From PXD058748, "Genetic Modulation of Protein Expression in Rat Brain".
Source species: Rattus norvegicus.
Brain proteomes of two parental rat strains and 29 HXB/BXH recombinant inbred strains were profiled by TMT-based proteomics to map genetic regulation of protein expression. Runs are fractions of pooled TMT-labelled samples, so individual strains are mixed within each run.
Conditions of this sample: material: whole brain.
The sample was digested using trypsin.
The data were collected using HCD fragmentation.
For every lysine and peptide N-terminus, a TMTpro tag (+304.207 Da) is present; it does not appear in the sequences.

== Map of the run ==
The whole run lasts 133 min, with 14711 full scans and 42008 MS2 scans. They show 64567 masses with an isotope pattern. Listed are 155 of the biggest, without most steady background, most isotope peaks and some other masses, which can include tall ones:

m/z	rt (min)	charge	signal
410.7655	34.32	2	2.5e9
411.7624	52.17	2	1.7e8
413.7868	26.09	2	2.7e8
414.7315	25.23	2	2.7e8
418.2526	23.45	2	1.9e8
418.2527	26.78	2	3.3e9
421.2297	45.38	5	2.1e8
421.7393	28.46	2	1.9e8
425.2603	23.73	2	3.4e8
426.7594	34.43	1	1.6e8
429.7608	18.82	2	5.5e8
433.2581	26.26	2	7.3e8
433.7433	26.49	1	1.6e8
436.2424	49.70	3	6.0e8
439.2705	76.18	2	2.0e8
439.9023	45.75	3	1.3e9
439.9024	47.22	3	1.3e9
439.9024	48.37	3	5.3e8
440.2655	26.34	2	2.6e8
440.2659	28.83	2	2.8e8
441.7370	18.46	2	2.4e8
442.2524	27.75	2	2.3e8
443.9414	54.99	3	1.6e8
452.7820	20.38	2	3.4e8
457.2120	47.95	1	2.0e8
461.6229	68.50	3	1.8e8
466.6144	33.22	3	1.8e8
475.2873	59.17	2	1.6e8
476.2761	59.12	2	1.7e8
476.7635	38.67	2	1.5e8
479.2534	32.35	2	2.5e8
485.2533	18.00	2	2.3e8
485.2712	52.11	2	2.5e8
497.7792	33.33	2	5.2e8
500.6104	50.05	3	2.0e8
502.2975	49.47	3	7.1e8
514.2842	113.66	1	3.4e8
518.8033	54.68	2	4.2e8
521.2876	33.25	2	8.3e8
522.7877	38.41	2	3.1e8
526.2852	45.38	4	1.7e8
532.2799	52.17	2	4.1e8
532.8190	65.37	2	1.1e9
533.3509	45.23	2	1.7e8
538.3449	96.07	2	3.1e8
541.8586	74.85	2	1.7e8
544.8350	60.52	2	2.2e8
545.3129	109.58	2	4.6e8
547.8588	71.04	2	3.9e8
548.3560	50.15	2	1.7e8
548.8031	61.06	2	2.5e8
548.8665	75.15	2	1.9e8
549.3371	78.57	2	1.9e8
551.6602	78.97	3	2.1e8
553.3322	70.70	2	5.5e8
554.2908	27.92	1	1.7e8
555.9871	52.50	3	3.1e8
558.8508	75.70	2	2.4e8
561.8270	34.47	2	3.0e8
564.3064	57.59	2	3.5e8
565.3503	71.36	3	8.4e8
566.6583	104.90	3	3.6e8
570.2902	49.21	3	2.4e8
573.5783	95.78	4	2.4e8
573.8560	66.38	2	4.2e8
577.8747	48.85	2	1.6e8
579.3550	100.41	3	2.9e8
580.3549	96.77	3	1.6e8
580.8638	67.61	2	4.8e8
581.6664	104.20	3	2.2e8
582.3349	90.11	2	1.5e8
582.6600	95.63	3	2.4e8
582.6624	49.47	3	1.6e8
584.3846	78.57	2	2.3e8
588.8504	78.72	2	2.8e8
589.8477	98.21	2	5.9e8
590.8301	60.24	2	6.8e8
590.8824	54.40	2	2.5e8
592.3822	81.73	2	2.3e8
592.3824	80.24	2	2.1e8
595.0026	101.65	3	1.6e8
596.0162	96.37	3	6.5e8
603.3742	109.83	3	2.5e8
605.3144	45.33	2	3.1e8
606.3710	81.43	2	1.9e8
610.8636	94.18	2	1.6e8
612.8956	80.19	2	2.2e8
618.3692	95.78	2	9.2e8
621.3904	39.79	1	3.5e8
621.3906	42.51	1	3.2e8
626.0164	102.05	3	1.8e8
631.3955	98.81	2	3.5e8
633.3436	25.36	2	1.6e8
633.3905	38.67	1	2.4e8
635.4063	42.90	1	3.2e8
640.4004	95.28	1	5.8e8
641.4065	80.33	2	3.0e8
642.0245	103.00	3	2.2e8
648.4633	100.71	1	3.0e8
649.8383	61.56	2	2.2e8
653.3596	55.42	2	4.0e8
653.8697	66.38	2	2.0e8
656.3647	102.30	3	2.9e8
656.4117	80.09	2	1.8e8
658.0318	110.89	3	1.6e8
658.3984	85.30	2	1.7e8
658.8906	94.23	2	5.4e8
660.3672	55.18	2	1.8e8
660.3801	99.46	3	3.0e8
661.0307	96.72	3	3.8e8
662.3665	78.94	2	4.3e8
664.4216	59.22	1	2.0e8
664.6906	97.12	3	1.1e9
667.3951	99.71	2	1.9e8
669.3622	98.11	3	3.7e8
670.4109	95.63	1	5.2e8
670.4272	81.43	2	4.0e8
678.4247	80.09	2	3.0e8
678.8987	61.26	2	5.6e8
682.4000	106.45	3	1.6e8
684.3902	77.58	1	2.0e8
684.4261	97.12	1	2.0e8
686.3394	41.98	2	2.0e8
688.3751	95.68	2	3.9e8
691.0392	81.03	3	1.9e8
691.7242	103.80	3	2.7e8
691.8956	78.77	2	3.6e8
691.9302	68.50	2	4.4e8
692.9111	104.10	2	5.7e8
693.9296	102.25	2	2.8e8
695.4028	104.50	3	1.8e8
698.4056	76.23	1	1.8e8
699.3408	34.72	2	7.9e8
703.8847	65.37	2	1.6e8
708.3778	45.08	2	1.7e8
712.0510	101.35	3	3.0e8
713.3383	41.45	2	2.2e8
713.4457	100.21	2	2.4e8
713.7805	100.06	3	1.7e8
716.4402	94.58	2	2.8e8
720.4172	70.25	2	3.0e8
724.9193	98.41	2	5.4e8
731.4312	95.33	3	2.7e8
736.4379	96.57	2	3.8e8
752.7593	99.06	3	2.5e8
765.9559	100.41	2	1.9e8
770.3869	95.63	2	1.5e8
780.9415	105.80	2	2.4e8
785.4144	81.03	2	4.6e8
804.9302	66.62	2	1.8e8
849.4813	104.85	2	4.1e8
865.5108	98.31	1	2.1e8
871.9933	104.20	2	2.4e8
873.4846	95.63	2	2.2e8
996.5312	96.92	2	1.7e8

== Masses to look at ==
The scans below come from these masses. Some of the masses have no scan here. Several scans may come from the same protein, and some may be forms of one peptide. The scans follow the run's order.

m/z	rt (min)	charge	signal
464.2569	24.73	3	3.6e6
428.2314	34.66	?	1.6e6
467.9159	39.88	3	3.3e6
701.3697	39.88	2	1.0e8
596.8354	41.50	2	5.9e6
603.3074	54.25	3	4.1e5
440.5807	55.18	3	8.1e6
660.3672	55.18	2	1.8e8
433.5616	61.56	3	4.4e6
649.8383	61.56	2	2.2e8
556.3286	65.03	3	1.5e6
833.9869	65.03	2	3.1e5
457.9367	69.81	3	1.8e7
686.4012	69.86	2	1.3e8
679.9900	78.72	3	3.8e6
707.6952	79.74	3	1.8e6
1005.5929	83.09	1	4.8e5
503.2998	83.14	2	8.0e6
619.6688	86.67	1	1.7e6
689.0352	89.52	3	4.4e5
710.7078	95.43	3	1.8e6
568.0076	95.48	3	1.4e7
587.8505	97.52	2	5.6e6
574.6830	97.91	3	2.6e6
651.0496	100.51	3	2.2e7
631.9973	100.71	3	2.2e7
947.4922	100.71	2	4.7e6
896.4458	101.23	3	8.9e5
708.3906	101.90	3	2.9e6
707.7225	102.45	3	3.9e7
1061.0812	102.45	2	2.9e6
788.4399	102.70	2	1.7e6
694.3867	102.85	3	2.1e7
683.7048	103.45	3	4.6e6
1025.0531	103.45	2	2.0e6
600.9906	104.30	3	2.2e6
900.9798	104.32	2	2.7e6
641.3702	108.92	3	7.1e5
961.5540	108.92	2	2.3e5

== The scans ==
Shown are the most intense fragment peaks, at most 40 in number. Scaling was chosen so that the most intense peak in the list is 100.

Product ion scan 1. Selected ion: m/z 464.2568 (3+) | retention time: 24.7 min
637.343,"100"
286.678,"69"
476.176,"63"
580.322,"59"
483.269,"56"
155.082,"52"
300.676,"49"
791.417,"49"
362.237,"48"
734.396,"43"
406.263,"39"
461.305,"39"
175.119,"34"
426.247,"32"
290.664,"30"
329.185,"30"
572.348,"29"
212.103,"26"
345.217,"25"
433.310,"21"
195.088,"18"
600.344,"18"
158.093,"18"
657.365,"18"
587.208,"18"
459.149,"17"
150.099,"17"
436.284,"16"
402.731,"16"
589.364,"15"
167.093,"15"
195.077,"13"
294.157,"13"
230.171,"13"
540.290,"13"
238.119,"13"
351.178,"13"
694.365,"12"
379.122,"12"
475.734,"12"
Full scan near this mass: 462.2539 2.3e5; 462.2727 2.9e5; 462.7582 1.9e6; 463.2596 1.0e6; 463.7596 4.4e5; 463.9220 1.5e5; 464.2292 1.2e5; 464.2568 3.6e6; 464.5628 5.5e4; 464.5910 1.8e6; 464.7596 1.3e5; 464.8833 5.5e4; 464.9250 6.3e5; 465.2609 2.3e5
Possible sequences:
#1 GHSAPPGGPGPR (99%)
Source protein: Family with sequence similarity 241 member B, pseudogene 1 (Fam241b, M0R549)
Peak labels: 158.093: y1-NH3, 175.119: y1, 212.103: internal PGG, 329.185: b4++, 362.237: b1, 426.247: y4, 483.269: y5, 540.290: y6, 637.343: y7, 657.365: b4, 734.396: y8

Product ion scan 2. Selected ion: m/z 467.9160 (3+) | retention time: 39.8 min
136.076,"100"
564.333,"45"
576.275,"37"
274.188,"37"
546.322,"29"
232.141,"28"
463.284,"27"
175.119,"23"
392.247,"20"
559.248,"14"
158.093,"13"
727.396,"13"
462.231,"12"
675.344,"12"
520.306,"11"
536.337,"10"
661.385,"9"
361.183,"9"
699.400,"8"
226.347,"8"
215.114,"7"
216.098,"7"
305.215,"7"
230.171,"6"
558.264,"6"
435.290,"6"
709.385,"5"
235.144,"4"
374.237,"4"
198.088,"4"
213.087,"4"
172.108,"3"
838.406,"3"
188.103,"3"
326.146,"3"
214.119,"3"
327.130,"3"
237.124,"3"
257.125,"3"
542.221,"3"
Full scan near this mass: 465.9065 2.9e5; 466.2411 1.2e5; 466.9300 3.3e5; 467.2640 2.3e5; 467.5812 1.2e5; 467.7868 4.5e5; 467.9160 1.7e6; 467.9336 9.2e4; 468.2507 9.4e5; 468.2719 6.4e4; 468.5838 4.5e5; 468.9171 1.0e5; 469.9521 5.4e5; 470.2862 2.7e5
Possible sequences:
#1 SATYVNTEGR (99%)
Source protein: NADH-ubiquinone oxidoreductase 75 kDa subunit, mitochondrial (Ndufs1, Q66HF1)
Peak labels: 136.076: immonium Y, 158.093: y1-NH3, 175.119: y1, 188.103: internal NT-CO, 198.088: internal NT-H2O, 214.119: internal VN, 215.114: y2-NH3, 216.098: internal NT, 232.141: y2, 305.215: tag ion, 361.183: y3, 392.247: b1, 435.290: a2, 462.231: y4, 463.284: b2, 536.337: a3, 546.322: b3-H2O, 558.264: y5-H2O, 559.248: y5-NH3, 564.333: b3, 576.275: y5, 675.344: y6, 699.400: a4, 709.385: b4-H2O, 727.396: b4, 838.406: y7

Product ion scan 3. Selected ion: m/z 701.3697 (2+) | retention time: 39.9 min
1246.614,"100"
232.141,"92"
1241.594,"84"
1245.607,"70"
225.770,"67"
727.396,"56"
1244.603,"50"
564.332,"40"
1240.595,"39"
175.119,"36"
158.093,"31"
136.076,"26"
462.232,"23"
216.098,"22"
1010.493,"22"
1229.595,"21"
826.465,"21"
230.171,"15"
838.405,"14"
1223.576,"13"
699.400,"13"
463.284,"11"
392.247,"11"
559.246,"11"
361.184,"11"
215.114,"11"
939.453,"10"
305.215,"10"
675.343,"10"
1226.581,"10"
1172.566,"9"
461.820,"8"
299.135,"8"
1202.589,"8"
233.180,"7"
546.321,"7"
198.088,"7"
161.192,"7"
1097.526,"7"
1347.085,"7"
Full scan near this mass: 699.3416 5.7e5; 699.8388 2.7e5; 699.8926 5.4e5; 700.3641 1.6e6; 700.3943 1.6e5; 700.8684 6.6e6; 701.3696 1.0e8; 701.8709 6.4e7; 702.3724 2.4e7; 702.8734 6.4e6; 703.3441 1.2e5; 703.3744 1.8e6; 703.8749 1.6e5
Same neutral mass as scan 2, in a different charge state and at about the same time. Shared peaks include scan 2's b3, b4, y1, y2, y3, y4, y6 and y7.
Possible sequences:
#1 SATYVNTEGR (99%)
Source protein: NADH-ubiquinone oxidoreductase 75 kDa subunit, mitochondrial (Ndufs1, Q66HF1)
Peak labels: 136.076: immonium Y, 158.093: y1-NH3, 175.119: y1, 198.088: internal NT-H2O, 215.114: y2-NH3, 216.098: internal NT, 232.141: y2, 305.215: tag ion, 361.184: y3, 392.247: b1, 462.232: y4, 463.284: b2, 546.321: b3-H2O, 559.246: y5-NH3, 564.332: b3, 675.343: y6, 699.400: a4, 727.396: b4, 826.465: b5, 838.405: y7, 939.453: y8, 1010.493: y9

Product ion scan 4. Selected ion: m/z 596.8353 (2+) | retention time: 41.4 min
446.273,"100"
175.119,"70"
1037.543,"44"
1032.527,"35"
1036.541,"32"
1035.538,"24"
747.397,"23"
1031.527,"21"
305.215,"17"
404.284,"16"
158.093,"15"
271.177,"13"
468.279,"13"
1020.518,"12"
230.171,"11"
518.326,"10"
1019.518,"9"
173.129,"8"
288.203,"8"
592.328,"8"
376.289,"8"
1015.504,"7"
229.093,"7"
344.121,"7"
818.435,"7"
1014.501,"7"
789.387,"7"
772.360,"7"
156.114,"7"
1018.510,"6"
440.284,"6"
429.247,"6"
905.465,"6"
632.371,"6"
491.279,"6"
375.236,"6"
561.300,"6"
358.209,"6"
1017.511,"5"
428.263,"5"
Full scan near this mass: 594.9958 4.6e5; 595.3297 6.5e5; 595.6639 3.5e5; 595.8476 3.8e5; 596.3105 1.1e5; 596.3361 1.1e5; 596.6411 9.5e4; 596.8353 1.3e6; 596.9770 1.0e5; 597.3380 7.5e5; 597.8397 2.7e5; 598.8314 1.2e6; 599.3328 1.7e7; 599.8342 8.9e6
Possible sequences:
#1 VNNDASLR (99%)
Source protein: Coiled coil domain containing 88A (Ccdc88a, A0ABK0LW68)
Peak labels: 158.093: y1-NH3, 175.119: y1, 229.093: internal NN, 271.177: y2-NH3, 288.203: y2, 305.215: tag ion, 344.121: internal NND, 358.209: y3-NH3, 375.236: y3, 376.289: a1, 404.284: b1, 428.263: y4-H2O, 429.247: y4-NH3, 446.273: y4, 518.326: b2, 561.300: y5, 632.371: b3, 747.397: b4, 772.360: y7-NH3, 789.387: y7, 818.435: b5, 905.465: b6

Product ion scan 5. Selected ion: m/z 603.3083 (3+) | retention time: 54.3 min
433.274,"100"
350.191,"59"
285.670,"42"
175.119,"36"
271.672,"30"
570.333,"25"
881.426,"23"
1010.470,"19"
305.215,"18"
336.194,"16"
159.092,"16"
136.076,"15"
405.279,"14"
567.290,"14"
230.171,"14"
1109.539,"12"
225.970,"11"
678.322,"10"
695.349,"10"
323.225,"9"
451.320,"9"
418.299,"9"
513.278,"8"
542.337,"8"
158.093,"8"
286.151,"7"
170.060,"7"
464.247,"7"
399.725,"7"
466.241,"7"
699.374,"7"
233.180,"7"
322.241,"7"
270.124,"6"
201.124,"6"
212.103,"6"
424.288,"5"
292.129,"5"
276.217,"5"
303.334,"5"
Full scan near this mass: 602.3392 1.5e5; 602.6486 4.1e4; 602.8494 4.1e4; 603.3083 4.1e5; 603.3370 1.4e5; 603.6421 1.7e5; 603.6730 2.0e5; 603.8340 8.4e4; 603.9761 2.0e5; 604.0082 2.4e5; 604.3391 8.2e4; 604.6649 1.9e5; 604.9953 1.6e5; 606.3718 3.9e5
Possible sequences:
#1 QHEVEWQTYQR (99%)
Source protein: Transmembrane protein 62 (Tmem62, A0A8I6A4E5)
Peak labels: 136.076: immonium Y, 158.093: y1-NH3, 159.092: immonium W, 175.119: y1, 285.670: b2++, 286.151: y2-NH3, 292.129: internal YQ, 305.215: tag ion, 350.191: b3++, 399.725: b4++, 405.279: a1, 433.274: b1, 464.247: b5++, 466.241: y3, 542.337: a2, 567.290: y4, 570.333: b2, 678.322: y5-NH3, 695.349: y5, 699.374: b3, 881.426: y6, 1010.470: y7, 1109.539: y8

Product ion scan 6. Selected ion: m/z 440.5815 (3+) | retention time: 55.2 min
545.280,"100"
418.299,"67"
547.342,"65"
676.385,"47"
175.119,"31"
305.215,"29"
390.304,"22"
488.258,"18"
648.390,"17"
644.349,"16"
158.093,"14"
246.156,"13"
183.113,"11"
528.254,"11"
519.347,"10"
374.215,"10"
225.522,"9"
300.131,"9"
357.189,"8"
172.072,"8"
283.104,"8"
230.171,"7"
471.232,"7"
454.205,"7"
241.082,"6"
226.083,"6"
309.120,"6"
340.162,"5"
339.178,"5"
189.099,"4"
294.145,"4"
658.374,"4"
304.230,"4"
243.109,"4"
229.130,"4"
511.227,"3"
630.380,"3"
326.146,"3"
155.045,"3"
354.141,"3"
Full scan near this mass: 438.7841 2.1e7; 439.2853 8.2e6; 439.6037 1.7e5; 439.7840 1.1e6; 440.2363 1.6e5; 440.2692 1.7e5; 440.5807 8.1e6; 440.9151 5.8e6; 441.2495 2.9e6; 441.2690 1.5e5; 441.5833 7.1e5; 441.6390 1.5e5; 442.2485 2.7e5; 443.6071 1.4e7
Possible sequences:
#1 LEEVGNQAR (99%)
Source protein: Apolipoprotein E (Apoe, P02650)
Peak labels: 158.093: y1-NH3, 172.072: internal GN, 175.119: y1, 229.130: y2-NH3, 243.109: internal NQ, 246.156: y2, 300.131: internal GNQ, 305.215: tag ion, 357.189: y3-NH3, 374.215: y3, 390.304: a1, 418.299: b1, 471.232: y4-NH3, 488.258: y4, 519.347: a2, 528.254: y5-NH3, 545.280: y5, 547.342: b2, 644.349: y6, 648.390: a3, 658.374: b3-H2O, 676.385: b3

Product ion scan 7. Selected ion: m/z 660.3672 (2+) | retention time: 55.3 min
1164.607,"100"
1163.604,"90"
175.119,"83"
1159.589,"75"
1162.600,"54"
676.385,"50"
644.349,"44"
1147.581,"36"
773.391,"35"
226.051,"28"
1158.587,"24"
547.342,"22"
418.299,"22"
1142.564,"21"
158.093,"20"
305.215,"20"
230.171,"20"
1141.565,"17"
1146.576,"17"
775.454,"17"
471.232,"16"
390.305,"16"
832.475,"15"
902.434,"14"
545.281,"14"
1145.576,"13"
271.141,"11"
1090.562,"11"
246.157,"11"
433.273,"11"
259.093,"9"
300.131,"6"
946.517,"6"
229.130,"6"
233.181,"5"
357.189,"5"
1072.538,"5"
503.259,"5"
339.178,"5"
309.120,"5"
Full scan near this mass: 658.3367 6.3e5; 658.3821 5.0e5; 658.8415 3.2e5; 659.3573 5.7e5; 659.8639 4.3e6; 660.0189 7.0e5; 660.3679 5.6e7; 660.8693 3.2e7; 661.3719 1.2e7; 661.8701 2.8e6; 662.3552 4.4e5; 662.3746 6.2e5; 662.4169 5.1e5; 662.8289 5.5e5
The same neutral mass as scan 6, in a different charge state and at about the same time. Recurring here: that scan's b1, b2, b3, y1, y2, y5 and y6.
Possible sequences:
#1 LEEVGNQAR (99%)
Source protein: Apolipoprotein E (Apoe, P02650)
Peak labels: 158.093: y1-NH3, 175.119: y1, 229.130: y2-NH3, 246.157: y2, 259.093: internal EE, 271.141: internal VGN, 300.131: internal GNQ, 305.215: tag ion, 357.189: y3-NH3, 390.305: a1, 418.299: b1, 471.232: y4-NH3, 545.281: y5, 547.342: b2, 644.349: y6, 676.385: b3, 773.391: y7, 775.454: b4, 832.475: b5, 902.434: y8, 946.517: b6

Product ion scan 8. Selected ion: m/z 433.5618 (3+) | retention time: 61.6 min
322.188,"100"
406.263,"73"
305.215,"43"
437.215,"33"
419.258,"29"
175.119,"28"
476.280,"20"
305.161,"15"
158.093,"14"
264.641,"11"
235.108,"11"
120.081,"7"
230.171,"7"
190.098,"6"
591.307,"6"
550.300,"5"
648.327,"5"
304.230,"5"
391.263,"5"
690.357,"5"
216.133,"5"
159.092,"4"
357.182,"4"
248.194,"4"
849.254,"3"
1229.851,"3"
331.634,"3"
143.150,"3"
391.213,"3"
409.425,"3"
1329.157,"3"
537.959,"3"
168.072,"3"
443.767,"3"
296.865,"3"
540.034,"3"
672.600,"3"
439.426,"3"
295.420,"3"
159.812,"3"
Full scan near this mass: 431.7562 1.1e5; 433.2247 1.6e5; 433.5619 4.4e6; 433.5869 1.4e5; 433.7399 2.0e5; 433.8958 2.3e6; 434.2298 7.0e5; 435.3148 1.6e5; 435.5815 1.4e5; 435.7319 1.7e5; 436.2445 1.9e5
Possible sequences:
#1 NGDGTIDFR (99%)
Source protein: Neurocalcin-delta (Ncald, Q5PQN0) (or a close relative)
Peak labels: 120.081: immonium F, 158.093: y1-NH3, 175.119: y1, 305.161: y2-NH3, 305.215: tag ion, 322.188: y2, 391.263: a1, 419.258: b1, 437.215: y3, 476.280: b2, 550.300: y4, 591.307: b3, 648.327: b4, 690.357: y6-H2O

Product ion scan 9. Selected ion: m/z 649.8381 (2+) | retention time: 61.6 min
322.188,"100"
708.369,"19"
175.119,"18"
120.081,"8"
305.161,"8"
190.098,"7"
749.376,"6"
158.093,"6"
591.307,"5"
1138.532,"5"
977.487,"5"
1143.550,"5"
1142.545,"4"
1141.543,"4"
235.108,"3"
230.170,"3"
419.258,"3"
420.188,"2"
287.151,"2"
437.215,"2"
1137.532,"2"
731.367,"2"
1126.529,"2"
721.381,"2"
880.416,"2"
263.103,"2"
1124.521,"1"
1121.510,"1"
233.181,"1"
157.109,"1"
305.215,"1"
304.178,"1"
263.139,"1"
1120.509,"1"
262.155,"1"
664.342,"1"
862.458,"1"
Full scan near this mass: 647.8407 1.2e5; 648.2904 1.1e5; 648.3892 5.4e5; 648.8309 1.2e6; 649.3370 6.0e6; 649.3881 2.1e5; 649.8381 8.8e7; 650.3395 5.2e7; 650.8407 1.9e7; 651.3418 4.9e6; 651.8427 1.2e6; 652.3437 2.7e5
The same neutral mass as scan 8, at another charge and at about the same time. The peaks in common include that scan's b1, b3, y1, y2 and y3.
Possible sequences:
#1 NGDGTIDFR (99%)
Source protein: Neurocalcin-delta (Ncald, Q5PQN0) (or a close relative)
Peak labels: 120.081: immonium F, 157.109: y1-H2O, 158.093: y1-NH3, 175.119: y1, 235.108: internal DF-CO, 263.103: internal DF, 304.178: y2-H2O, 305.161: y2-NH3, 305.215: tag ion, 322.188: y2, 419.258: b1, 420.188: y3-NH3, 437.215: y3, 591.307: b3, 708.369: y6, 721.381: a5, 731.367: b5-H2O, 749.376: b5, 862.458: b6, 880.416: y8, 977.487: b7

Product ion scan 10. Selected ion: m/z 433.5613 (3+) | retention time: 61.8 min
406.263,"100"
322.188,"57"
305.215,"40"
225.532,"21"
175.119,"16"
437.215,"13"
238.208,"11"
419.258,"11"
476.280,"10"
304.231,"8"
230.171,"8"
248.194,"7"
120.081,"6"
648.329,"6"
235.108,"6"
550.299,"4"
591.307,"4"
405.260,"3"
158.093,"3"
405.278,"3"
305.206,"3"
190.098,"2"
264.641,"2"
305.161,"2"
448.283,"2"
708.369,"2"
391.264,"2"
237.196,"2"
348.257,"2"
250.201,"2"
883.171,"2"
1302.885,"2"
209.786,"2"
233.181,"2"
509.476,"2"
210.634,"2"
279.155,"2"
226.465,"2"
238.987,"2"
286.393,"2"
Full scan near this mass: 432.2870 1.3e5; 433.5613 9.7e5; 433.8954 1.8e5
The same neutral mass as scan 9, at another charge and at about the same time. The peaks in common include that scan's b1, b3, y1, y2, y3 and y6.
Possible sequences:
#1 NGDGTIDFR (99%)
Source protein: Neurocalcin-delta (Ncald, Q5PQN0) (or a close relative)
Peak labels: 120.081: immonium F, 158.093: y1-NH3, 175.119: y1, 305.161: y2-NH3, 305.215: tag ion, 322.188: y2, 391.264: a1, 419.258: b1, 437.215: y3, 448.283: a2, 476.280: b2, 550.299: y4, 591.307: b3, 648.329: b4, 708.369: y6

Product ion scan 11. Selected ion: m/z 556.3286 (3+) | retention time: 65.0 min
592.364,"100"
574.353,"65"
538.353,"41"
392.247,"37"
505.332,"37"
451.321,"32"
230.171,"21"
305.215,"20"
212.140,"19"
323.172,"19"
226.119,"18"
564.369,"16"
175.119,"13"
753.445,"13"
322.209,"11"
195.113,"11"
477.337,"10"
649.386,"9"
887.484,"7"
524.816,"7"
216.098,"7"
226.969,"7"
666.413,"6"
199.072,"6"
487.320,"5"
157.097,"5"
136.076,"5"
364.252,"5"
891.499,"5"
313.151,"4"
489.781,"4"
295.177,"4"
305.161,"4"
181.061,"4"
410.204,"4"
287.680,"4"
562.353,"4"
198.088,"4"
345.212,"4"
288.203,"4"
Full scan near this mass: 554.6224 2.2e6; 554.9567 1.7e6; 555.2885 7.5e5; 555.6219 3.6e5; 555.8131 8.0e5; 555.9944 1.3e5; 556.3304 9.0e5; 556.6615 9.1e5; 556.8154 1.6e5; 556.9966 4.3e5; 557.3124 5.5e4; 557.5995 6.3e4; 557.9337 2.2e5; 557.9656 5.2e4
Possible sequences:
#1 SLSPPQSQSK (99%)
Source protein: BAR/IMD domain-containing adapter protein 2 (Baiap2, Q6GMN2)
Peak labels: 195.113: internal PP, 198.088: internal QS-H2O, 216.098: internal QS, 226.119: internal PQ, 305.215: tag ion, 313.151: internal PQS, 323.172: internal PPQ, 364.252: a1, 392.247: b1, 410.204: internal SPPQ, 451.321: y1, 477.337: a2, 487.320: b2-H2O, 489.781: y6++, 505.332: b2, 538.353: y2, 564.369: a3, 574.353: b3-H2O, 592.364: b3, 649.386: y3-NH3, 666.413: y3, 753.445: y4

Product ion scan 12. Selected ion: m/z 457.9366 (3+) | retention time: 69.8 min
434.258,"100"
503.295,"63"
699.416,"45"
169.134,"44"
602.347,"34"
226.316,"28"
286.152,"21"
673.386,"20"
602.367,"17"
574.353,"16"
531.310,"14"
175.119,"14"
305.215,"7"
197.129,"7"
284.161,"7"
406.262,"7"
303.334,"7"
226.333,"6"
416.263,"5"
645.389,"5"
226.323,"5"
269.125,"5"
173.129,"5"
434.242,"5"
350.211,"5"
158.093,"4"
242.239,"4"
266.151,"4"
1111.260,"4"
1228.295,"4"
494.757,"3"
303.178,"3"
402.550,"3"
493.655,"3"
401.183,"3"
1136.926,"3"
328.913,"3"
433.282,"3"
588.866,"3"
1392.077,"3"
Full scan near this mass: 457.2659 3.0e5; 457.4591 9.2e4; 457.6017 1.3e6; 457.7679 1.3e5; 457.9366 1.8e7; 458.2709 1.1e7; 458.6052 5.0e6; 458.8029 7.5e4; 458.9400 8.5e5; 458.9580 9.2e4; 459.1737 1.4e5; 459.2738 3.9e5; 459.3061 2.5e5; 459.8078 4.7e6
Possible sequences:
#1 EPAAPVSIQR (99%)
Source protein: LIM and SH3 domain protein 1 (Lasp1, Q99MZ8)
Peak labels: 158.093: y1-NH3, 169.134: internal PV-CO, 175.119: y1, 197.129: internal PV, 266.151: internal PVS-H2O, 284.161: internal PVS, 286.152: y2-NH3, 303.178: y2, 305.215: tag ion, 350.211: y6++, 406.262: a1, 416.263: y3, 434.258: b1, 503.295: y4, 531.310: b2, 574.353: a3, 602.347: b3, 602.367: y5, 645.389: a4, 673.386: b4, 699.416: y6

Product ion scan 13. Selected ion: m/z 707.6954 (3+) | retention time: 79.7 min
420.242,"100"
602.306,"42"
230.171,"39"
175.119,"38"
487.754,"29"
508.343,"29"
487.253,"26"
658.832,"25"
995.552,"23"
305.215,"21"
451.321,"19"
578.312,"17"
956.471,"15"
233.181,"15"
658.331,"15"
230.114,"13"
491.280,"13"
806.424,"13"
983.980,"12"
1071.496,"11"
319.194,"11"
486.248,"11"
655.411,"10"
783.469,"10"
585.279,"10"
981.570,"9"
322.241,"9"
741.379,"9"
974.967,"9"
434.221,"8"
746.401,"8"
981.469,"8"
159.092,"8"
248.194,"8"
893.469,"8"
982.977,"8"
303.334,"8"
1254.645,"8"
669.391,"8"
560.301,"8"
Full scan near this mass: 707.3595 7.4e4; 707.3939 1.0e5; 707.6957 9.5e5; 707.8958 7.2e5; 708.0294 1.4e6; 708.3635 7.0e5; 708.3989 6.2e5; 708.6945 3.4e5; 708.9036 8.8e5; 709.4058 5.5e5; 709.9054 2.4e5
Possible sequences:
#1 GESLDNLDSQRPGSWR (90%)
Source protein: LIM domain 7 (Lmo7, A0ABK0LP56)
Peak labels: 159.092: immonium W, 175.119: y1, 305.215: tag ion, 487.253: y8++, 487.754: y8++ isotope, 491.280: b2, 560.301: b3-H2O, 578.312: b3, 585.279: y5-NH3, 602.306: y5, 658.331: y11++, 741.379: y6-NH3, 806.424: b5, 956.471: y8-NH3, 1071.496: y9-NH3

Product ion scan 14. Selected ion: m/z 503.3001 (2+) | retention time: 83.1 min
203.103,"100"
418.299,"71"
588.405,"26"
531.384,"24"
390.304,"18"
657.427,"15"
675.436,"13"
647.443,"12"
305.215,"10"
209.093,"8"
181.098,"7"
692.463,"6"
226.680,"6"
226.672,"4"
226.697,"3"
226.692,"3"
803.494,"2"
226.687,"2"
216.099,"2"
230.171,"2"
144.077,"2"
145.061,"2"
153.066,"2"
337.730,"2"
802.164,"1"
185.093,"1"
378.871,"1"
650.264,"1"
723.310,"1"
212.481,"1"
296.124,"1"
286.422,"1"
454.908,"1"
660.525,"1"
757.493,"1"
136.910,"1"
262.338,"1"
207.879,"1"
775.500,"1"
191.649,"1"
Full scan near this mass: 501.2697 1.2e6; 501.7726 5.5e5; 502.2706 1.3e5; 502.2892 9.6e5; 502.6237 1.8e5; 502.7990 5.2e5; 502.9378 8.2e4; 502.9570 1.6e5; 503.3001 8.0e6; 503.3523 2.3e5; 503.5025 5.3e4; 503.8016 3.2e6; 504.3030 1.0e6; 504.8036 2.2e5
Possible sequences:
#1 LLGSQPS (90%)
Source protein: Ubiquilin-1 (Ubqln1, Q9JJP9)
Peak labels: 145.061: internal GS, 185.093: y2-H2O, 203.103: y2, 216.099: internal SQ, 305.215: tag ion, 390.304: a1, 418.299: b1, 531.384: b2, 588.405: b3, 647.443: a4, 657.427: b4-H2O, 675.436: b4, 775.500: a5, 803.494: b5

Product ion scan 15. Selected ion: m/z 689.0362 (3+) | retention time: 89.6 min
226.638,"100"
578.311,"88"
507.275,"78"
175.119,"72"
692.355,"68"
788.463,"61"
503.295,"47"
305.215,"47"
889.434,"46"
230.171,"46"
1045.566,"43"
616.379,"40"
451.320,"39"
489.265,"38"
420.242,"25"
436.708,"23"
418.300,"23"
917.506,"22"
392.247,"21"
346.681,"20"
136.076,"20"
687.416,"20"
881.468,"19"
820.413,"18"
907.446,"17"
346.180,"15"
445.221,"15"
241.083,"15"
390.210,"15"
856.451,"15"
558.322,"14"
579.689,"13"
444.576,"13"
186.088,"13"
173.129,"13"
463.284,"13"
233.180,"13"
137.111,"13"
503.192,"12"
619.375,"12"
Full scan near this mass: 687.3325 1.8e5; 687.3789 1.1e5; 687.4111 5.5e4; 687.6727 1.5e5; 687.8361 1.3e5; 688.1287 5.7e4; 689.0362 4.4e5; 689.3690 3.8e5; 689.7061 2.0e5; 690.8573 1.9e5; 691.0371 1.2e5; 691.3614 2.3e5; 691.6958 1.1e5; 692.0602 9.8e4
Possible sequences:
#1 DSANQSIQETAILTNR (99%)
Source protein: Rho GTPase activating protein 31 (Arhgap31, D4A987)
Peak labels: 175.119: y1, 186.088: internal AN, 305.215: tag ion, 390.210: y3, 392.247: a1, 420.242: b1, 489.265: b2-H2O, 503.295: y4, 507.275: b2, 578.311: b3, 616.379: y5, 687.416: y6, 692.355: b4, 788.463: y7, 820.413: b5, 889.434: b6-H2O, 907.446: b6, 917.506: y8, 1045.566: y9

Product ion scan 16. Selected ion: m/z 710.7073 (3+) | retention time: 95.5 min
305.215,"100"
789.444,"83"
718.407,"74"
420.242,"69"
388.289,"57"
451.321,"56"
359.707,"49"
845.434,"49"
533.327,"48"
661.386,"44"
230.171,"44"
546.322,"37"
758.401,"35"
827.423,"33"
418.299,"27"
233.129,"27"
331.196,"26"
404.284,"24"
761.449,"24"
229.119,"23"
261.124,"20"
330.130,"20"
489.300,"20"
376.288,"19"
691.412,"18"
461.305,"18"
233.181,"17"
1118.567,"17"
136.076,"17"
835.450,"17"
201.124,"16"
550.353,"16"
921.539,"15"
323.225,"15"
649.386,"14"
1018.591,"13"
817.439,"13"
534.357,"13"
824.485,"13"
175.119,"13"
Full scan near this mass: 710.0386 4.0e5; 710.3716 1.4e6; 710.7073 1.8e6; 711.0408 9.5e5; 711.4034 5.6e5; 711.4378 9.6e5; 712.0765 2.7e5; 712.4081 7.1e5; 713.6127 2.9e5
Possible sequences:
#1 DLQGAVDDLDADM(ox)K (90%)
Source protein: Utrophin (Utrn, G3V7L1)
Peak labels: 305.215: tag ion, 330.130: internal VDD, 420.242: b1, 451.321: y1, 533.327: b2, 534.357: y2-CH4SO, 649.386: y3-CH4SO, 661.386: b3, 718.407: b4, 761.449: a5, 789.444: b5, 835.450: y5-CH4SO, 1118.567: b8

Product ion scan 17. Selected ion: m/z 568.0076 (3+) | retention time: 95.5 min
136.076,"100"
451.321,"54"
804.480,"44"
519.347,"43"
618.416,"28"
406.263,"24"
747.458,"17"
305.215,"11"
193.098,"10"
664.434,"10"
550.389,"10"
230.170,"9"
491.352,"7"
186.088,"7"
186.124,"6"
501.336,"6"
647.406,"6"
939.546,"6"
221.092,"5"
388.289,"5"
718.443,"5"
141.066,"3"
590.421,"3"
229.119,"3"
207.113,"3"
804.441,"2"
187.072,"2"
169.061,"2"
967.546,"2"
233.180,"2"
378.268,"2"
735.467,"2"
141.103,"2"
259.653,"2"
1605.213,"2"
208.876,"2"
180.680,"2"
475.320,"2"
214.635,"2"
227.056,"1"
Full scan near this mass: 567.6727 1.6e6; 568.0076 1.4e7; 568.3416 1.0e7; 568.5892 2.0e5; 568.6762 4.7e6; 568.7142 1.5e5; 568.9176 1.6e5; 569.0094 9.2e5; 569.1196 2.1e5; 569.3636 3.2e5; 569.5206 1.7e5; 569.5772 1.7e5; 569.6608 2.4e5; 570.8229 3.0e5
Possible sequences:
#1 TIVEGYANVK (99%)
Source protein: Syndetin (Vps50, F1LSG8)
Peak labels: 136.076: immonium Y, 169.061: internal EG-H2O, 186.088: internal AN, 187.072: internal EG, 193.098: internal GY-CO, 221.092: internal GY, 229.119: internal VE, 305.215: tag ion, 378.268: a1, 406.263: b1, 451.321: y1, 491.352: a2, 501.336: b2-H2O, 519.347: b2, 550.389: y2, 590.421: a3, 618.416: b3, 647.406: y3-NH3, 664.434: y3, 718.443: y4-NH3, 735.467: y4, 747.458: b4, 804.480: b5, 939.546: a6, 967.546: b6

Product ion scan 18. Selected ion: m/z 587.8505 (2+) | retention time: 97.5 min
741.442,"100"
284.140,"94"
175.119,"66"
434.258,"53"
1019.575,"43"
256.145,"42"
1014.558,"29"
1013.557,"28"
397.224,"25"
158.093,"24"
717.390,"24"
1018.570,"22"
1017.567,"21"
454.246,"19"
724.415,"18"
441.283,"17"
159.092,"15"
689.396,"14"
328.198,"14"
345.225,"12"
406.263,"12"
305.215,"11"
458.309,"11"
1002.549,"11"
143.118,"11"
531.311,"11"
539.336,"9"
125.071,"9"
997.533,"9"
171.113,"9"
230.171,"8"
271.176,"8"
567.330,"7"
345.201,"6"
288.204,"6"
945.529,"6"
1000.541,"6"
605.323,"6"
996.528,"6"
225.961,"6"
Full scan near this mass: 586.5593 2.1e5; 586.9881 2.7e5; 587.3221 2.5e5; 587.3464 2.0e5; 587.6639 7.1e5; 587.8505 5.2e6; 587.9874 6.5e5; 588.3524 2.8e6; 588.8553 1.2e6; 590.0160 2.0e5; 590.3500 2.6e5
Possible sequences:
#1 EPWIGLR (99%)
Source protein: C-type lectin domain family 2 member L (Clec2l, Q0ZCA7)
Peak labels: 143.118: internal IG-CO, 158.093: y1-NH3, 159.092: immonium W, 171.113: internal IG, 175.119: y1, 256.145: internal PW-CO, 271.176: y2-NH3, 284.140: internal PW, 288.204: y2, 305.215: tag ion, 328.198: y3-NH3, 345.225: y3, 397.224: internal PWI, 406.263: a1, 434.258: b1, 441.283: y4-NH3, 454.246: internal PWIG, 458.309: y4, 531.311: b2, 567.330: internal PWIGL, 689.396: a3, 717.390: b3, 724.415: y6-NH3, 741.442: y6

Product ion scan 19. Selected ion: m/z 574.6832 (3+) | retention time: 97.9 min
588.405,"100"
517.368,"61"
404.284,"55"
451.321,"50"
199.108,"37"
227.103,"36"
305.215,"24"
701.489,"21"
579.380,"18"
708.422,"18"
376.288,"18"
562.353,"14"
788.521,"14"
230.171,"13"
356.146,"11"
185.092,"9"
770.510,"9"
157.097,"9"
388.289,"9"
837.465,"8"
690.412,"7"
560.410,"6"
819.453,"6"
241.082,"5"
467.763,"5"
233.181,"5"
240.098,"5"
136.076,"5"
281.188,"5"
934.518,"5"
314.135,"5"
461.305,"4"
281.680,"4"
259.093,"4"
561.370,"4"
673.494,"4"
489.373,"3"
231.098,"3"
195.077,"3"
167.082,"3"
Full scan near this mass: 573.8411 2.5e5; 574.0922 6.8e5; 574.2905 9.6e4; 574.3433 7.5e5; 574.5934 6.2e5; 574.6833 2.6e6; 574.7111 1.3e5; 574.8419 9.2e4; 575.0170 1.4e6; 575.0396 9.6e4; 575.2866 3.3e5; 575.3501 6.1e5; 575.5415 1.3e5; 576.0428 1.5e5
Possible sequences:
#1 VLAISPEEQK (99%)
Source protein: Unconventional myosin-XVIIIa (Myo18a, D3ZFD0)
Peak labels: 157.097: internal SP-CO, 167.082: internal SP-H2O, 185.092: internal SP, 199.108: internal PE-CO, 227.103: internal PE, 231.098: internal EE-CO, 241.082: internal EE-H2O, 259.093: internal EE, 281.680: y2-NH3++, 305.215: tag ion, 314.135: internal SPE, 356.146: internal PEE, 376.288: a1, 404.284: b1, 451.321: y1, 467.763: y5++, 489.373: a2, 517.368: b2, 560.410: a3, 561.370: y2-H2O, 562.353: y2-NH3, 579.380: y2, 588.405: b3, 673.494: a4, 690.412: y3-H2O, 701.489: b4, 708.422: y3, 770.510: b5-H2O, 788.521: b5, 819.453: y4-H2O, 837.465: y4, 934.518: y5

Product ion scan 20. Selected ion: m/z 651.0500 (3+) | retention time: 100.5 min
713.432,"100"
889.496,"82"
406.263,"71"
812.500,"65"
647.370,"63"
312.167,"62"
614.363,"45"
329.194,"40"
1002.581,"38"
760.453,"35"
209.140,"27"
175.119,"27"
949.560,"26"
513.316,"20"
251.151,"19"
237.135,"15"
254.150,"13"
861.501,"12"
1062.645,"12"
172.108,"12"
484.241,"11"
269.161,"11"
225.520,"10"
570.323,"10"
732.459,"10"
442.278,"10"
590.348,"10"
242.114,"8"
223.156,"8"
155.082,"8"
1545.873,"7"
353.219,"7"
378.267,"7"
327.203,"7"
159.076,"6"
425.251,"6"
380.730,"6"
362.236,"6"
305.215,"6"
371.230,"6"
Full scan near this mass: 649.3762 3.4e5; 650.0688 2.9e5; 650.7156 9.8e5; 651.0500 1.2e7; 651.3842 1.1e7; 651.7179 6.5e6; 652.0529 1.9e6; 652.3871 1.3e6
Possible sequences:
#1 TPSGLELHVVTALPGR (99%)
Source protein: Glutathione reductase (Gsr, A0A8I6A0A3)
Peak labels: 155.082: internal PG, 175.119: y1, 209.140: internal HV-CO, 223.156: internal LH-CO, 237.135: internal HV, 242.114: internal PSG, 251.151: internal LH, 305.215: tag ion, 312.167: y3-NH3, 329.194: y3, 371.230: internal VVTA, 378.267: a1, 406.263: b1, 425.251: y4-NH3, 442.278: y4, 484.241: internal PSGLE, 513.316: y5, 570.323: b8++, 590.348: b3, 614.363: y6, 647.370: b4, 713.432: y7, 732.459: a5, 760.453: b5, 812.500: y8, 861.501: a6, 889.496: b6, 949.560: y9, 1002.581: b7, 1062.645: y10, 1545.873: y15

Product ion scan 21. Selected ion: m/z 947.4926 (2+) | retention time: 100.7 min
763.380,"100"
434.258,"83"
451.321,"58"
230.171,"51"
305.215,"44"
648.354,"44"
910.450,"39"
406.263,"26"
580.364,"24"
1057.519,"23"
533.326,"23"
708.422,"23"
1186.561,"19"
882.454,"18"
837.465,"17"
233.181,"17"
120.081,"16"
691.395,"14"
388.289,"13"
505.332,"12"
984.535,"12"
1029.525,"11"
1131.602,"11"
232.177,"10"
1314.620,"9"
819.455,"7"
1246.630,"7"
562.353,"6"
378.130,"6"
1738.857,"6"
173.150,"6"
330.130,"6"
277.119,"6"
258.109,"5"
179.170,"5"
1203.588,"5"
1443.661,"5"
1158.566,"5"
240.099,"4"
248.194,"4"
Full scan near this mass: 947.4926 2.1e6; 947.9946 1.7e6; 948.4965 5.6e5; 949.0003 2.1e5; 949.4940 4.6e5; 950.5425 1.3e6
Possible sequences:
#1 EVDDFFEQEK (99%)
Source protein: Sorting nexin-5 (Snx5, B1H267)
Peak labels: 120.081: immonium F, 240.099: internal EQ-H2O, 258.109: internal EQ, 277.119: internal FE, 305.215: tag ion, 330.130: internal VDD, 378.130: internal DDF, 406.263: a1, 434.258: b1, 451.321: y1, 505.332: a2, 533.326: b2, 562.353: y2-H2O, 580.364: y2, 648.354: b3, 691.395: y3-NH3, 708.422: y3, 763.380: b4, 819.455: y4-H2O, 837.465: y4, 882.454: a5, 910.450: b5, 984.535: y5, 1029.525: a6, 1057.519: b6, 1131.602: y6, 1158.566: a7, 1186.561: b7, 1246.630: y7, 1314.620: b8, 1443.661: b9

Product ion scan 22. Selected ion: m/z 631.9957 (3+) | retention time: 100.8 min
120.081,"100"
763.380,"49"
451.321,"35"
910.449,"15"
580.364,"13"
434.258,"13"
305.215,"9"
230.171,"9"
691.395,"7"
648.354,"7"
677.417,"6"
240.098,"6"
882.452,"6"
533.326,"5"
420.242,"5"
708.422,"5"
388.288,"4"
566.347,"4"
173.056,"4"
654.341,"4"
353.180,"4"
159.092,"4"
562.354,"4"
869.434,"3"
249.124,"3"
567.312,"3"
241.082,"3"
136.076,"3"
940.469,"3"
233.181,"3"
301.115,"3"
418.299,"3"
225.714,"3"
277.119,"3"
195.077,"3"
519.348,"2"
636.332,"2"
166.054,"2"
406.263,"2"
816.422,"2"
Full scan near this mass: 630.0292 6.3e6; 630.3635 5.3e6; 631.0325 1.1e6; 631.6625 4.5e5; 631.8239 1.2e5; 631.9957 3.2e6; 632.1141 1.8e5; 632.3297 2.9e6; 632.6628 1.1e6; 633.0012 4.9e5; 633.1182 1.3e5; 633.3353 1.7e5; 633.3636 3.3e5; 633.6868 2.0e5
The same neutral mass as scan 21, at another charge and at about the same time. Recurring here: that scan's b1, b2, b3, b4, b5, y1, y2 and y3.
Possible sequences:
#1 EVDDFFEQEK (99%)
Source protein: Sorting nexin-5 (Snx5, B1H267)
Peak labels: 120.081: immonium F, 249.124: internal FE-CO, 277.119: internal FE, 305.215: tag ion, 406.263: a1, 434.258: b1, 451.321: y1, 533.326: b2, 562.354: y2-H2O, 580.364: y2, 648.354: b3, 691.395: y3-NH3, 708.422: y3, 763.380: b4, 882.452: a5, 910.449: b5

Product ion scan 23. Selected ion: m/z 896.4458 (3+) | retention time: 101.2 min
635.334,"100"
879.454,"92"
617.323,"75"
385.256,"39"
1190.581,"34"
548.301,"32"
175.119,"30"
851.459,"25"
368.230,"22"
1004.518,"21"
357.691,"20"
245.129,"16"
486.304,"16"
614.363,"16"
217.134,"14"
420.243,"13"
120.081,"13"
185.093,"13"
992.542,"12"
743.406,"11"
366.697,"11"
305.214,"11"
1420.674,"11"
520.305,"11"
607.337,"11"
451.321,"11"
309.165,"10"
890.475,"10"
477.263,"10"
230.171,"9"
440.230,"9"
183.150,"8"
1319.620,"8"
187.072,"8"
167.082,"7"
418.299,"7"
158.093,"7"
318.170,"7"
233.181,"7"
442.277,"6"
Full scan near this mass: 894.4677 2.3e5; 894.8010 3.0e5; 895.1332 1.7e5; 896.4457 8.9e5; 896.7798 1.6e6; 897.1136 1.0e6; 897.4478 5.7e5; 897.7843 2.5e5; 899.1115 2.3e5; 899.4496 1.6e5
Possible sequences:
#1 DGASPFISSTTEGENFEQTPLR (99%)
Source protein: DENN domain-containing protein 5A (Dennd5a, G3V7Q0)
Peak labels: 120.081: immonium F, 158.093: y1-NH3, 167.082: internal SP-H2O, 175.119: y1, 185.093: internal SP, 187.072: internal EG, 217.134: internal PF-CO, 245.129: internal PF, 305.214: tag ion, 368.230: y3-NH3, 385.256: y3, 420.243: b1, 477.263: b2, 486.304: y4, 520.305: a3, 548.301: b3, 607.337: a4, 614.363: y5, 617.323: b4-H2O, 635.334: b4, 743.406: y6, 851.459: a6, 879.454: b6, 890.475: y7, 992.542: b7, 1004.518: y8, 1190.581: y10, 1319.620: y11, 1420.674: y12

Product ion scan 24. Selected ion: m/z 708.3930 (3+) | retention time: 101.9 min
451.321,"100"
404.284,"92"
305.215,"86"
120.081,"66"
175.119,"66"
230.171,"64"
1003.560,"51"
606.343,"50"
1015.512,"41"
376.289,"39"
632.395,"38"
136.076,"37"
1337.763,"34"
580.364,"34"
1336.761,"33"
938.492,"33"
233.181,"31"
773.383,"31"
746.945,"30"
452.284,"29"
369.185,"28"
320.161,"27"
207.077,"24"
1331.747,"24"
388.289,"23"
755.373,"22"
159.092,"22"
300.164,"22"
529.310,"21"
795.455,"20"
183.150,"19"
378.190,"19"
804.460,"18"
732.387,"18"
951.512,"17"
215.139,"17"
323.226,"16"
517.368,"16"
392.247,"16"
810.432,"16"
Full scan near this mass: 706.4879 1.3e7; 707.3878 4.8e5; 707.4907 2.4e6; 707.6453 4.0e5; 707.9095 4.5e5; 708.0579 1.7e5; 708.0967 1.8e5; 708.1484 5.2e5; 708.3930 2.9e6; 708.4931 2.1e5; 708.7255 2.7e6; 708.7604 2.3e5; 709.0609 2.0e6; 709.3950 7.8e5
Possible sequences:
#1 FM(ox)SSIEVITSQEK (99%)
Source protein: Sodium/calcium exchanger 1 (Slc8a1, Q01728)
Peak labels: 120.081: immonium F, 305.215: tag ion, 451.321: y1, 452.284: b1, 580.364: y2, 755.373: b4-H2O, 773.383: b4, 795.455: y4, 951.512: b6-CH4SO, 1015.512: b6

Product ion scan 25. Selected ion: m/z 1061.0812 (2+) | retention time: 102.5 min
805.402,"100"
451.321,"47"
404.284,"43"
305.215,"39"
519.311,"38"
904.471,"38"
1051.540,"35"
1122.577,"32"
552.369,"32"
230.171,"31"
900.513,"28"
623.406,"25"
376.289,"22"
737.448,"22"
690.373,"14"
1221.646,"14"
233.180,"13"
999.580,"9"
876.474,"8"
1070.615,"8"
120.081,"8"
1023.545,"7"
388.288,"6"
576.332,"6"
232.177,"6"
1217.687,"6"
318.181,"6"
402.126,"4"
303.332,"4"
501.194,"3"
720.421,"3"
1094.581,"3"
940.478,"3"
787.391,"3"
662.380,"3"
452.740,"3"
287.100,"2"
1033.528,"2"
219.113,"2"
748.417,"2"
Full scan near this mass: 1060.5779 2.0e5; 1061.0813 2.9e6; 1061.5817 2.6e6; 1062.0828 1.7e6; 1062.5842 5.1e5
Possible sequences:
#1 VDGNDVFAVYNATK (99%)
Source protein: 2-oxoisovalerate dehydrogenase subunit alpha, mitochondrial (Bckdha, P11960)
Peak labels: 120.081: immonium F, 219.113: internal FA, 287.100: internal DGN, 305.215: tag ion, 318.181: internal VFA, 376.289: a1, 402.126: internal DGND, 404.284: b1, 451.321: y1, 519.311: b2, 552.369: y2, 576.332: b3, 623.406: y3, 662.380: a4, 690.373: b4, 720.421: y4-NH3, 737.448: y4, 787.391: b5-H2O, 805.402: b5, 876.474: a6, 900.513: y5, 904.471: b6, 999.580: y6, 1023.545: a7, 1033.528: b7-H2O, 1051.540: b7, 1070.615: y7, 1094.581: a8, 1122.577: b8, 1217.687: y8, 1221.646: b9

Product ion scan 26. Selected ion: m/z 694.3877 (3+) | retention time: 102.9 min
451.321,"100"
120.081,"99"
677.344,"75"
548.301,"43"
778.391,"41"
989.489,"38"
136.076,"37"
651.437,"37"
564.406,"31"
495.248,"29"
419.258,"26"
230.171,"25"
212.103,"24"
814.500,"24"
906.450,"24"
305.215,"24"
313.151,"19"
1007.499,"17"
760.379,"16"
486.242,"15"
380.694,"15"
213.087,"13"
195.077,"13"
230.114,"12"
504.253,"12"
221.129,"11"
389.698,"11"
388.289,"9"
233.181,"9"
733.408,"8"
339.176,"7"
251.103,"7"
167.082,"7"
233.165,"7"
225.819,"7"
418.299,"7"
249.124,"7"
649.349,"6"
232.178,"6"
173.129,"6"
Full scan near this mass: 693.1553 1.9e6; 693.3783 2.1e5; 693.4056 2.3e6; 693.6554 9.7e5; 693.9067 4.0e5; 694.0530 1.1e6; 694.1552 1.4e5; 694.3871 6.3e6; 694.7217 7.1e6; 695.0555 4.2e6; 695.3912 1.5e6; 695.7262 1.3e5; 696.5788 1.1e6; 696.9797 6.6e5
Possible sequences:
#1 NEETQTFIYSLK (99%)
Source protein: Fibronectin type III and SPRY domain-containing protein 1 (Fsd1, A0A9K3Y875)
Peak labels: 120.081: immonium F, 136.076: immonium Y, 212.103: internal TQ-H2O, 221.129: internal TF-CO, 230.114: internal TQ, 249.124: internal TF, 251.103: internal YS, 305.215: tag ion, 419.258: b1, 451.321: y1, 548.301: b2, 564.406: y2, 649.349: a3, 651.437: y3, 677.344: b3, 760.379: b4-H2O, 778.391: b4, 814.500: y4, 906.450: b5, 989.489: b6-H2O, 1007.499: b6

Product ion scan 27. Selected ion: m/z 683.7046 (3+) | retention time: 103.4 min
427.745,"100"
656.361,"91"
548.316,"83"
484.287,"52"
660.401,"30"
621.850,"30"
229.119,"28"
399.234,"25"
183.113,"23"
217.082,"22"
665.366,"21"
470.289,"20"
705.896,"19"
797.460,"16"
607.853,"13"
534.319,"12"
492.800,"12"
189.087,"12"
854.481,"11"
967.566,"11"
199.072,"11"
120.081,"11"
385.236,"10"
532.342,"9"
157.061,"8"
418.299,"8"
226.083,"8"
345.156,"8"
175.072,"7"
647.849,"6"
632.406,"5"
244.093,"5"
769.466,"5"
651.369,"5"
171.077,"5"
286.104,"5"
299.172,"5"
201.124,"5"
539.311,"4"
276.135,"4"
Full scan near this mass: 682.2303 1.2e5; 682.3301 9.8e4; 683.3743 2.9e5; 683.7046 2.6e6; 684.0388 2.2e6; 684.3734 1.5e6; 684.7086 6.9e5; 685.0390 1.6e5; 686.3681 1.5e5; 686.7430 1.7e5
Possible sequences:
#1 LNQHGIQFSVISSSEV (99%)
Source protein: Saccharopine dehydrogenase-like oxidoreductase (Sccpdh, Q6AY30)
Peak labels: 120.081: immonium F, 157.061: internal SS-H2O, 175.072: internal SS, 183.113: internal IS-H2O, 189.087: internal SE-CO, 199.072: internal SE-H2O, 201.124: internal IS, 217.082: internal SE, 229.119: y2-H2O, 276.135: internal QF, 299.172: internal GIQ, 399.234: b4++, 418.299: b1, 427.745: b5++, 484.287: b6++, 532.342: b2, 539.311: b7-H2O++, 548.316: b7++, 621.850: b8++, 632.406: a3, 656.361: b9-H2O++, 660.401: b3, 665.366: b9++, 705.896: b10-H2O++, 769.466: a4, 797.460: b4, 854.481: b5, 967.566: b6

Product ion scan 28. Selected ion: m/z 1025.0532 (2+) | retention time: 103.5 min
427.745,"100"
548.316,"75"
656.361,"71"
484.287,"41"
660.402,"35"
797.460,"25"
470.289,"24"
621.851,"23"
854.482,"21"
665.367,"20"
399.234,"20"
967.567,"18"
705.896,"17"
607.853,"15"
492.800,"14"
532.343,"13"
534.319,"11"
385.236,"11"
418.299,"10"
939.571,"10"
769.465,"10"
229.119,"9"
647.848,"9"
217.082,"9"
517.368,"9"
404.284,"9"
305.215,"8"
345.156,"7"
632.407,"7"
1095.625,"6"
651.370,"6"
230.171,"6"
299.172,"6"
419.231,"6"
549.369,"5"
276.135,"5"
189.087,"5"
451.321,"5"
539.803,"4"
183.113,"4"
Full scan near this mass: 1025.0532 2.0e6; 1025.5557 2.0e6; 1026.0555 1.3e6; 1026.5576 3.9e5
The same neutral mass as scan 27, in a different charge state and at about the same time. The peaks in common include scan 27's b1, b2, b3, b4, b5, b6, b8++ and b9++.
Possible sequences:
#1 LNQHGIQFSVISSSEV (99%)
Source protein: Saccharopine dehydrogenase-like oxidoreductase (Sccpdh, Q6AY30)
Peak labels: 229.119: y2-H2O, 299.172: internal GIQ, 305.215: tag ion, 418.299: b1, 532.343: b2, 621.851: b8++, 632.407: a3, 656.361: b9-H2O++, 660.402: b3, 665.367: b9++, 705.896: b10-H2O++, 769.465: a4, 797.460: b4, 854.482: b5, 939.571: a6, 967.567: b6, 1095.625: b7

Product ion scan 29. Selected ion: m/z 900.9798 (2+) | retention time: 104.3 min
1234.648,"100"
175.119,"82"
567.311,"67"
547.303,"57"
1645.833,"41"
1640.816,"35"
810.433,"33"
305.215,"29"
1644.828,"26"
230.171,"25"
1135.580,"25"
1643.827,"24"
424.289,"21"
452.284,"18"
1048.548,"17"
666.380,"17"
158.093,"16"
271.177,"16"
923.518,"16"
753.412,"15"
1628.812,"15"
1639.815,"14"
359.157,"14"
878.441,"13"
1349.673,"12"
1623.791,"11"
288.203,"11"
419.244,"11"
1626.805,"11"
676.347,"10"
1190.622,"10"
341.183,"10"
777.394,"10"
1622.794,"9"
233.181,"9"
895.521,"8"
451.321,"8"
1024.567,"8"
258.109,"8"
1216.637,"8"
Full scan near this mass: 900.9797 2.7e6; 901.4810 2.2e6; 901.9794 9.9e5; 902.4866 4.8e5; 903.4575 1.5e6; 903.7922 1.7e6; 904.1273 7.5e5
Possible sequences:
#1 FDVSGLTTEQMLR (99%)
Source protein: Exopolyphosphatase PRUNE1 (Prune1, Q6AYG3)
Peak labels: 158.093: y1-NH3, 175.119: y1, 258.109: internal EQ, 271.177: y2-NH3, 288.203: y2, 305.215: tag ion, 359.157: internal TEQ, 419.244: y3, 424.289: a1, 452.284: b1, 547.303: y4, 567.311: b2, 666.380: b3, 676.347: y5, 753.412: b4, 777.394: y6, 810.433: b5, 878.441: y7, 895.521: a6, 923.518: b6, 1024.567: b7, 1048.548: y9, 1135.580: y10, 1216.637: y11-H2O, 1234.648: y11, 1349.673: y12

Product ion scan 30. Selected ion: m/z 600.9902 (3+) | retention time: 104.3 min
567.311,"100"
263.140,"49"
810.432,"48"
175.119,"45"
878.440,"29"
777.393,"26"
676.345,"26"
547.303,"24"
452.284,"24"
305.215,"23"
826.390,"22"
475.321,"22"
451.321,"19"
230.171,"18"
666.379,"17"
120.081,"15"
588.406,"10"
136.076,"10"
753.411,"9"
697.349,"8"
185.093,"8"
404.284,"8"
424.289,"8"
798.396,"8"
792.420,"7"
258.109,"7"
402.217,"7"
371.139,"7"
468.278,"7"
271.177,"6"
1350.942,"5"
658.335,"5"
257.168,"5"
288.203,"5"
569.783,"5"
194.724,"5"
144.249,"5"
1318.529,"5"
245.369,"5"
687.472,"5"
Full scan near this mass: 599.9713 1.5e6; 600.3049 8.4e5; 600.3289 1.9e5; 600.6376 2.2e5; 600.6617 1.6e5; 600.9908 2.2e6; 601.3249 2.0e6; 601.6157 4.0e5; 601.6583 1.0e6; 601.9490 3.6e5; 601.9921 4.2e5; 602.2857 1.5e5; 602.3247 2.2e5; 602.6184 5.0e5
The same neutral mass as scan 29, in a different charge state and at about the same time. Shared peaks include that scan's b4, b5, y1, y2, y4, y5, y6 and y7.
Possible sequences:
#1 FDVSGLTTEQMLR (99%)
Source protein: Exopolyphosphatase PRUNE1 (Prune1, Q6AYG3)
Peak labels: 120.081: immonium F, 175.119: y1, 258.109: internal EQ, 271.177: y2-NH3, 288.203: y2, 305.215: tag ion, 402.217: y3-NH3, 424.289: a1, 452.284: b1, 547.303: y4, 567.311: b2, 658.335: y5-H2O, 666.379: b3, 676.345: y5, 753.411: b4, 777.393: y6, 792.420: b5-H2O, 810.432: b5, 878.440: y7

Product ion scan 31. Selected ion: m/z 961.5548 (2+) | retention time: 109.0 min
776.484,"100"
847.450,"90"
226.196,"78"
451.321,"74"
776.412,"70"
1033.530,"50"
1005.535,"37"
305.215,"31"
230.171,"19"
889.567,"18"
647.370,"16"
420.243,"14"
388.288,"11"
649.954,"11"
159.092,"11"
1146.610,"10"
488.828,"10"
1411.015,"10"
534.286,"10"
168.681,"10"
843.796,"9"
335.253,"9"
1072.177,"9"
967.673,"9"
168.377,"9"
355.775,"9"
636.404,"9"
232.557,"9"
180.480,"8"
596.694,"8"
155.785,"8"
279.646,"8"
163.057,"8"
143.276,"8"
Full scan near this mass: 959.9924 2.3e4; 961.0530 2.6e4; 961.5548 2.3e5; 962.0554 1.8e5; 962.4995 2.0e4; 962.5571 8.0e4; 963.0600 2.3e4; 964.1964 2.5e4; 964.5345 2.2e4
Possible sequences:
#1 DGGLEAWLPLDK (99%)
Source protein: Solute carrier family 22 member 6 (Slc22a6, O35956)
Peak labels: 159.092: immonium W, 305.215: tag ion, 420.243: b1, 451.321: y1, 534.286: b3, 647.370: b4, 776.412: b5, 776.484: y4, 847.450: b6, 889.567: y5, 1005.535: a7, 1033.530: b7, 1146.610: b8

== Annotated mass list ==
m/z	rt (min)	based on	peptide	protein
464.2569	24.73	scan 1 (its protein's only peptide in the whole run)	GHSAPPGGPGPR	Fam241b (rests on one peptide)
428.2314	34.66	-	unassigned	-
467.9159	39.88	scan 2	SATYVNTEGR	Ndufs1
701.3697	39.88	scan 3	SATYVNTEGR	Ndufs1
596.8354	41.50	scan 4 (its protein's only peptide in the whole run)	VNNDASLR	Ccdc88a (rests on one peptide)
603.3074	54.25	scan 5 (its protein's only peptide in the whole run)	QHEVEWQTYQR	Tmem62 (rests on one peptide)
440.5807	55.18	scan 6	LEEVGNQAR	Apoe
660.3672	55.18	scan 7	LEEVGNQAR	Apoe
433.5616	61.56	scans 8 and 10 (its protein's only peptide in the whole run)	NGDGTIDFR	Ncald (or a close relative) (rests on one peptide)
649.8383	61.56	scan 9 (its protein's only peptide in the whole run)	NGDGTIDFR	Ncald (or a close relative) (rests on one peptide)
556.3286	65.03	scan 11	SLSPPQSQSK	Baiap2
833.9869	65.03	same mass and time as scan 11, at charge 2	SLSPPQSQSK	Baiap2
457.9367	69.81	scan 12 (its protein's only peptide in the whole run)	EPAAPVSIQR	Lasp1 (rests on one peptide)
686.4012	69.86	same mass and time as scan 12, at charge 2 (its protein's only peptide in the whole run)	EPAAPVSIQR	Lasp1 (rests on one peptide)
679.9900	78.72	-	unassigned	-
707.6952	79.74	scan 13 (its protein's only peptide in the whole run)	GESLDNLDSQRPGSWR	Lmo7 (rests on one peptide)
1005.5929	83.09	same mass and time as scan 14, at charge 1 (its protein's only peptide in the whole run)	LLGSQPS	Ubqln1 (rests on one peptide)
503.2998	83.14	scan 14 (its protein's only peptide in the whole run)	LLGSQPS	Ubqln1 (rests on one peptide)
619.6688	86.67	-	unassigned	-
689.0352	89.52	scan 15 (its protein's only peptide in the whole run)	DSANQSIQETAILTNR	Arhgap31 (rests on one peptide)
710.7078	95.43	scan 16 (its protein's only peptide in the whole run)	DLQGAVDDLDADM(ox)K	Utrn (rests on one peptide)
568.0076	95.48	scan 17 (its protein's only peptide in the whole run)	TIVEGYANVK	Vps50 (rests on one peptide)
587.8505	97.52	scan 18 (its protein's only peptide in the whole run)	EPWIGLR	Clec2l (rests on one peptide)
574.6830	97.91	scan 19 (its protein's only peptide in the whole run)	VLAISPEEQK	Myo18a (rests on one peptide)
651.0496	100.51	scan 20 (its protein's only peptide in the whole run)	TPSGLELHVVTALPGR	Gsr (rests on one peptide)
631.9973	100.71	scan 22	EVDDFFEQEK	Snx5
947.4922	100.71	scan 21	EVDDFFEQEK	Snx5
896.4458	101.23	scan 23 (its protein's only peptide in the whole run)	DGASPFISSTTEGENFEQTPLR	Dennd5a (rests on one peptide)
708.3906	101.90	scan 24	FM(ox)SSIEVITSQEK	Slc8a1
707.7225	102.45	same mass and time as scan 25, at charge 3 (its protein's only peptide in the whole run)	VDGNDVFAVYNATK	Bckdha (rests on one peptide)
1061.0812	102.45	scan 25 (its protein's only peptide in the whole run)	VDGNDVFAVYNATK	Bckdha (rests on one peptide)
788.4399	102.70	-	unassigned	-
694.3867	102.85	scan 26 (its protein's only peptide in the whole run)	NEETQTFIYSLK	Fsd1 (rests on one peptide)
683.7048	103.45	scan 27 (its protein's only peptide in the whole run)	LNQHGIQFSVISSSEV	Sccpdh (rests on one peptide)
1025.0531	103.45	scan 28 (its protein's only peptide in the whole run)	LNQHGIQFSVISSSEV	Sccpdh (rests on one peptide)
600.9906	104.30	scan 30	FDVSGLTTEQMLR	Prune1
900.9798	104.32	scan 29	FDVSGLTTEQMLR	Prune1
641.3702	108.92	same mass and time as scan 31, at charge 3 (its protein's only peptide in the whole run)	DGGLEAWLPLDK	Slc22a6 (rests on one peptide)
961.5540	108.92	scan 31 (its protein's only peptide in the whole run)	DGGLEAWLPLDK	Slc22a6 (rests on one peptide)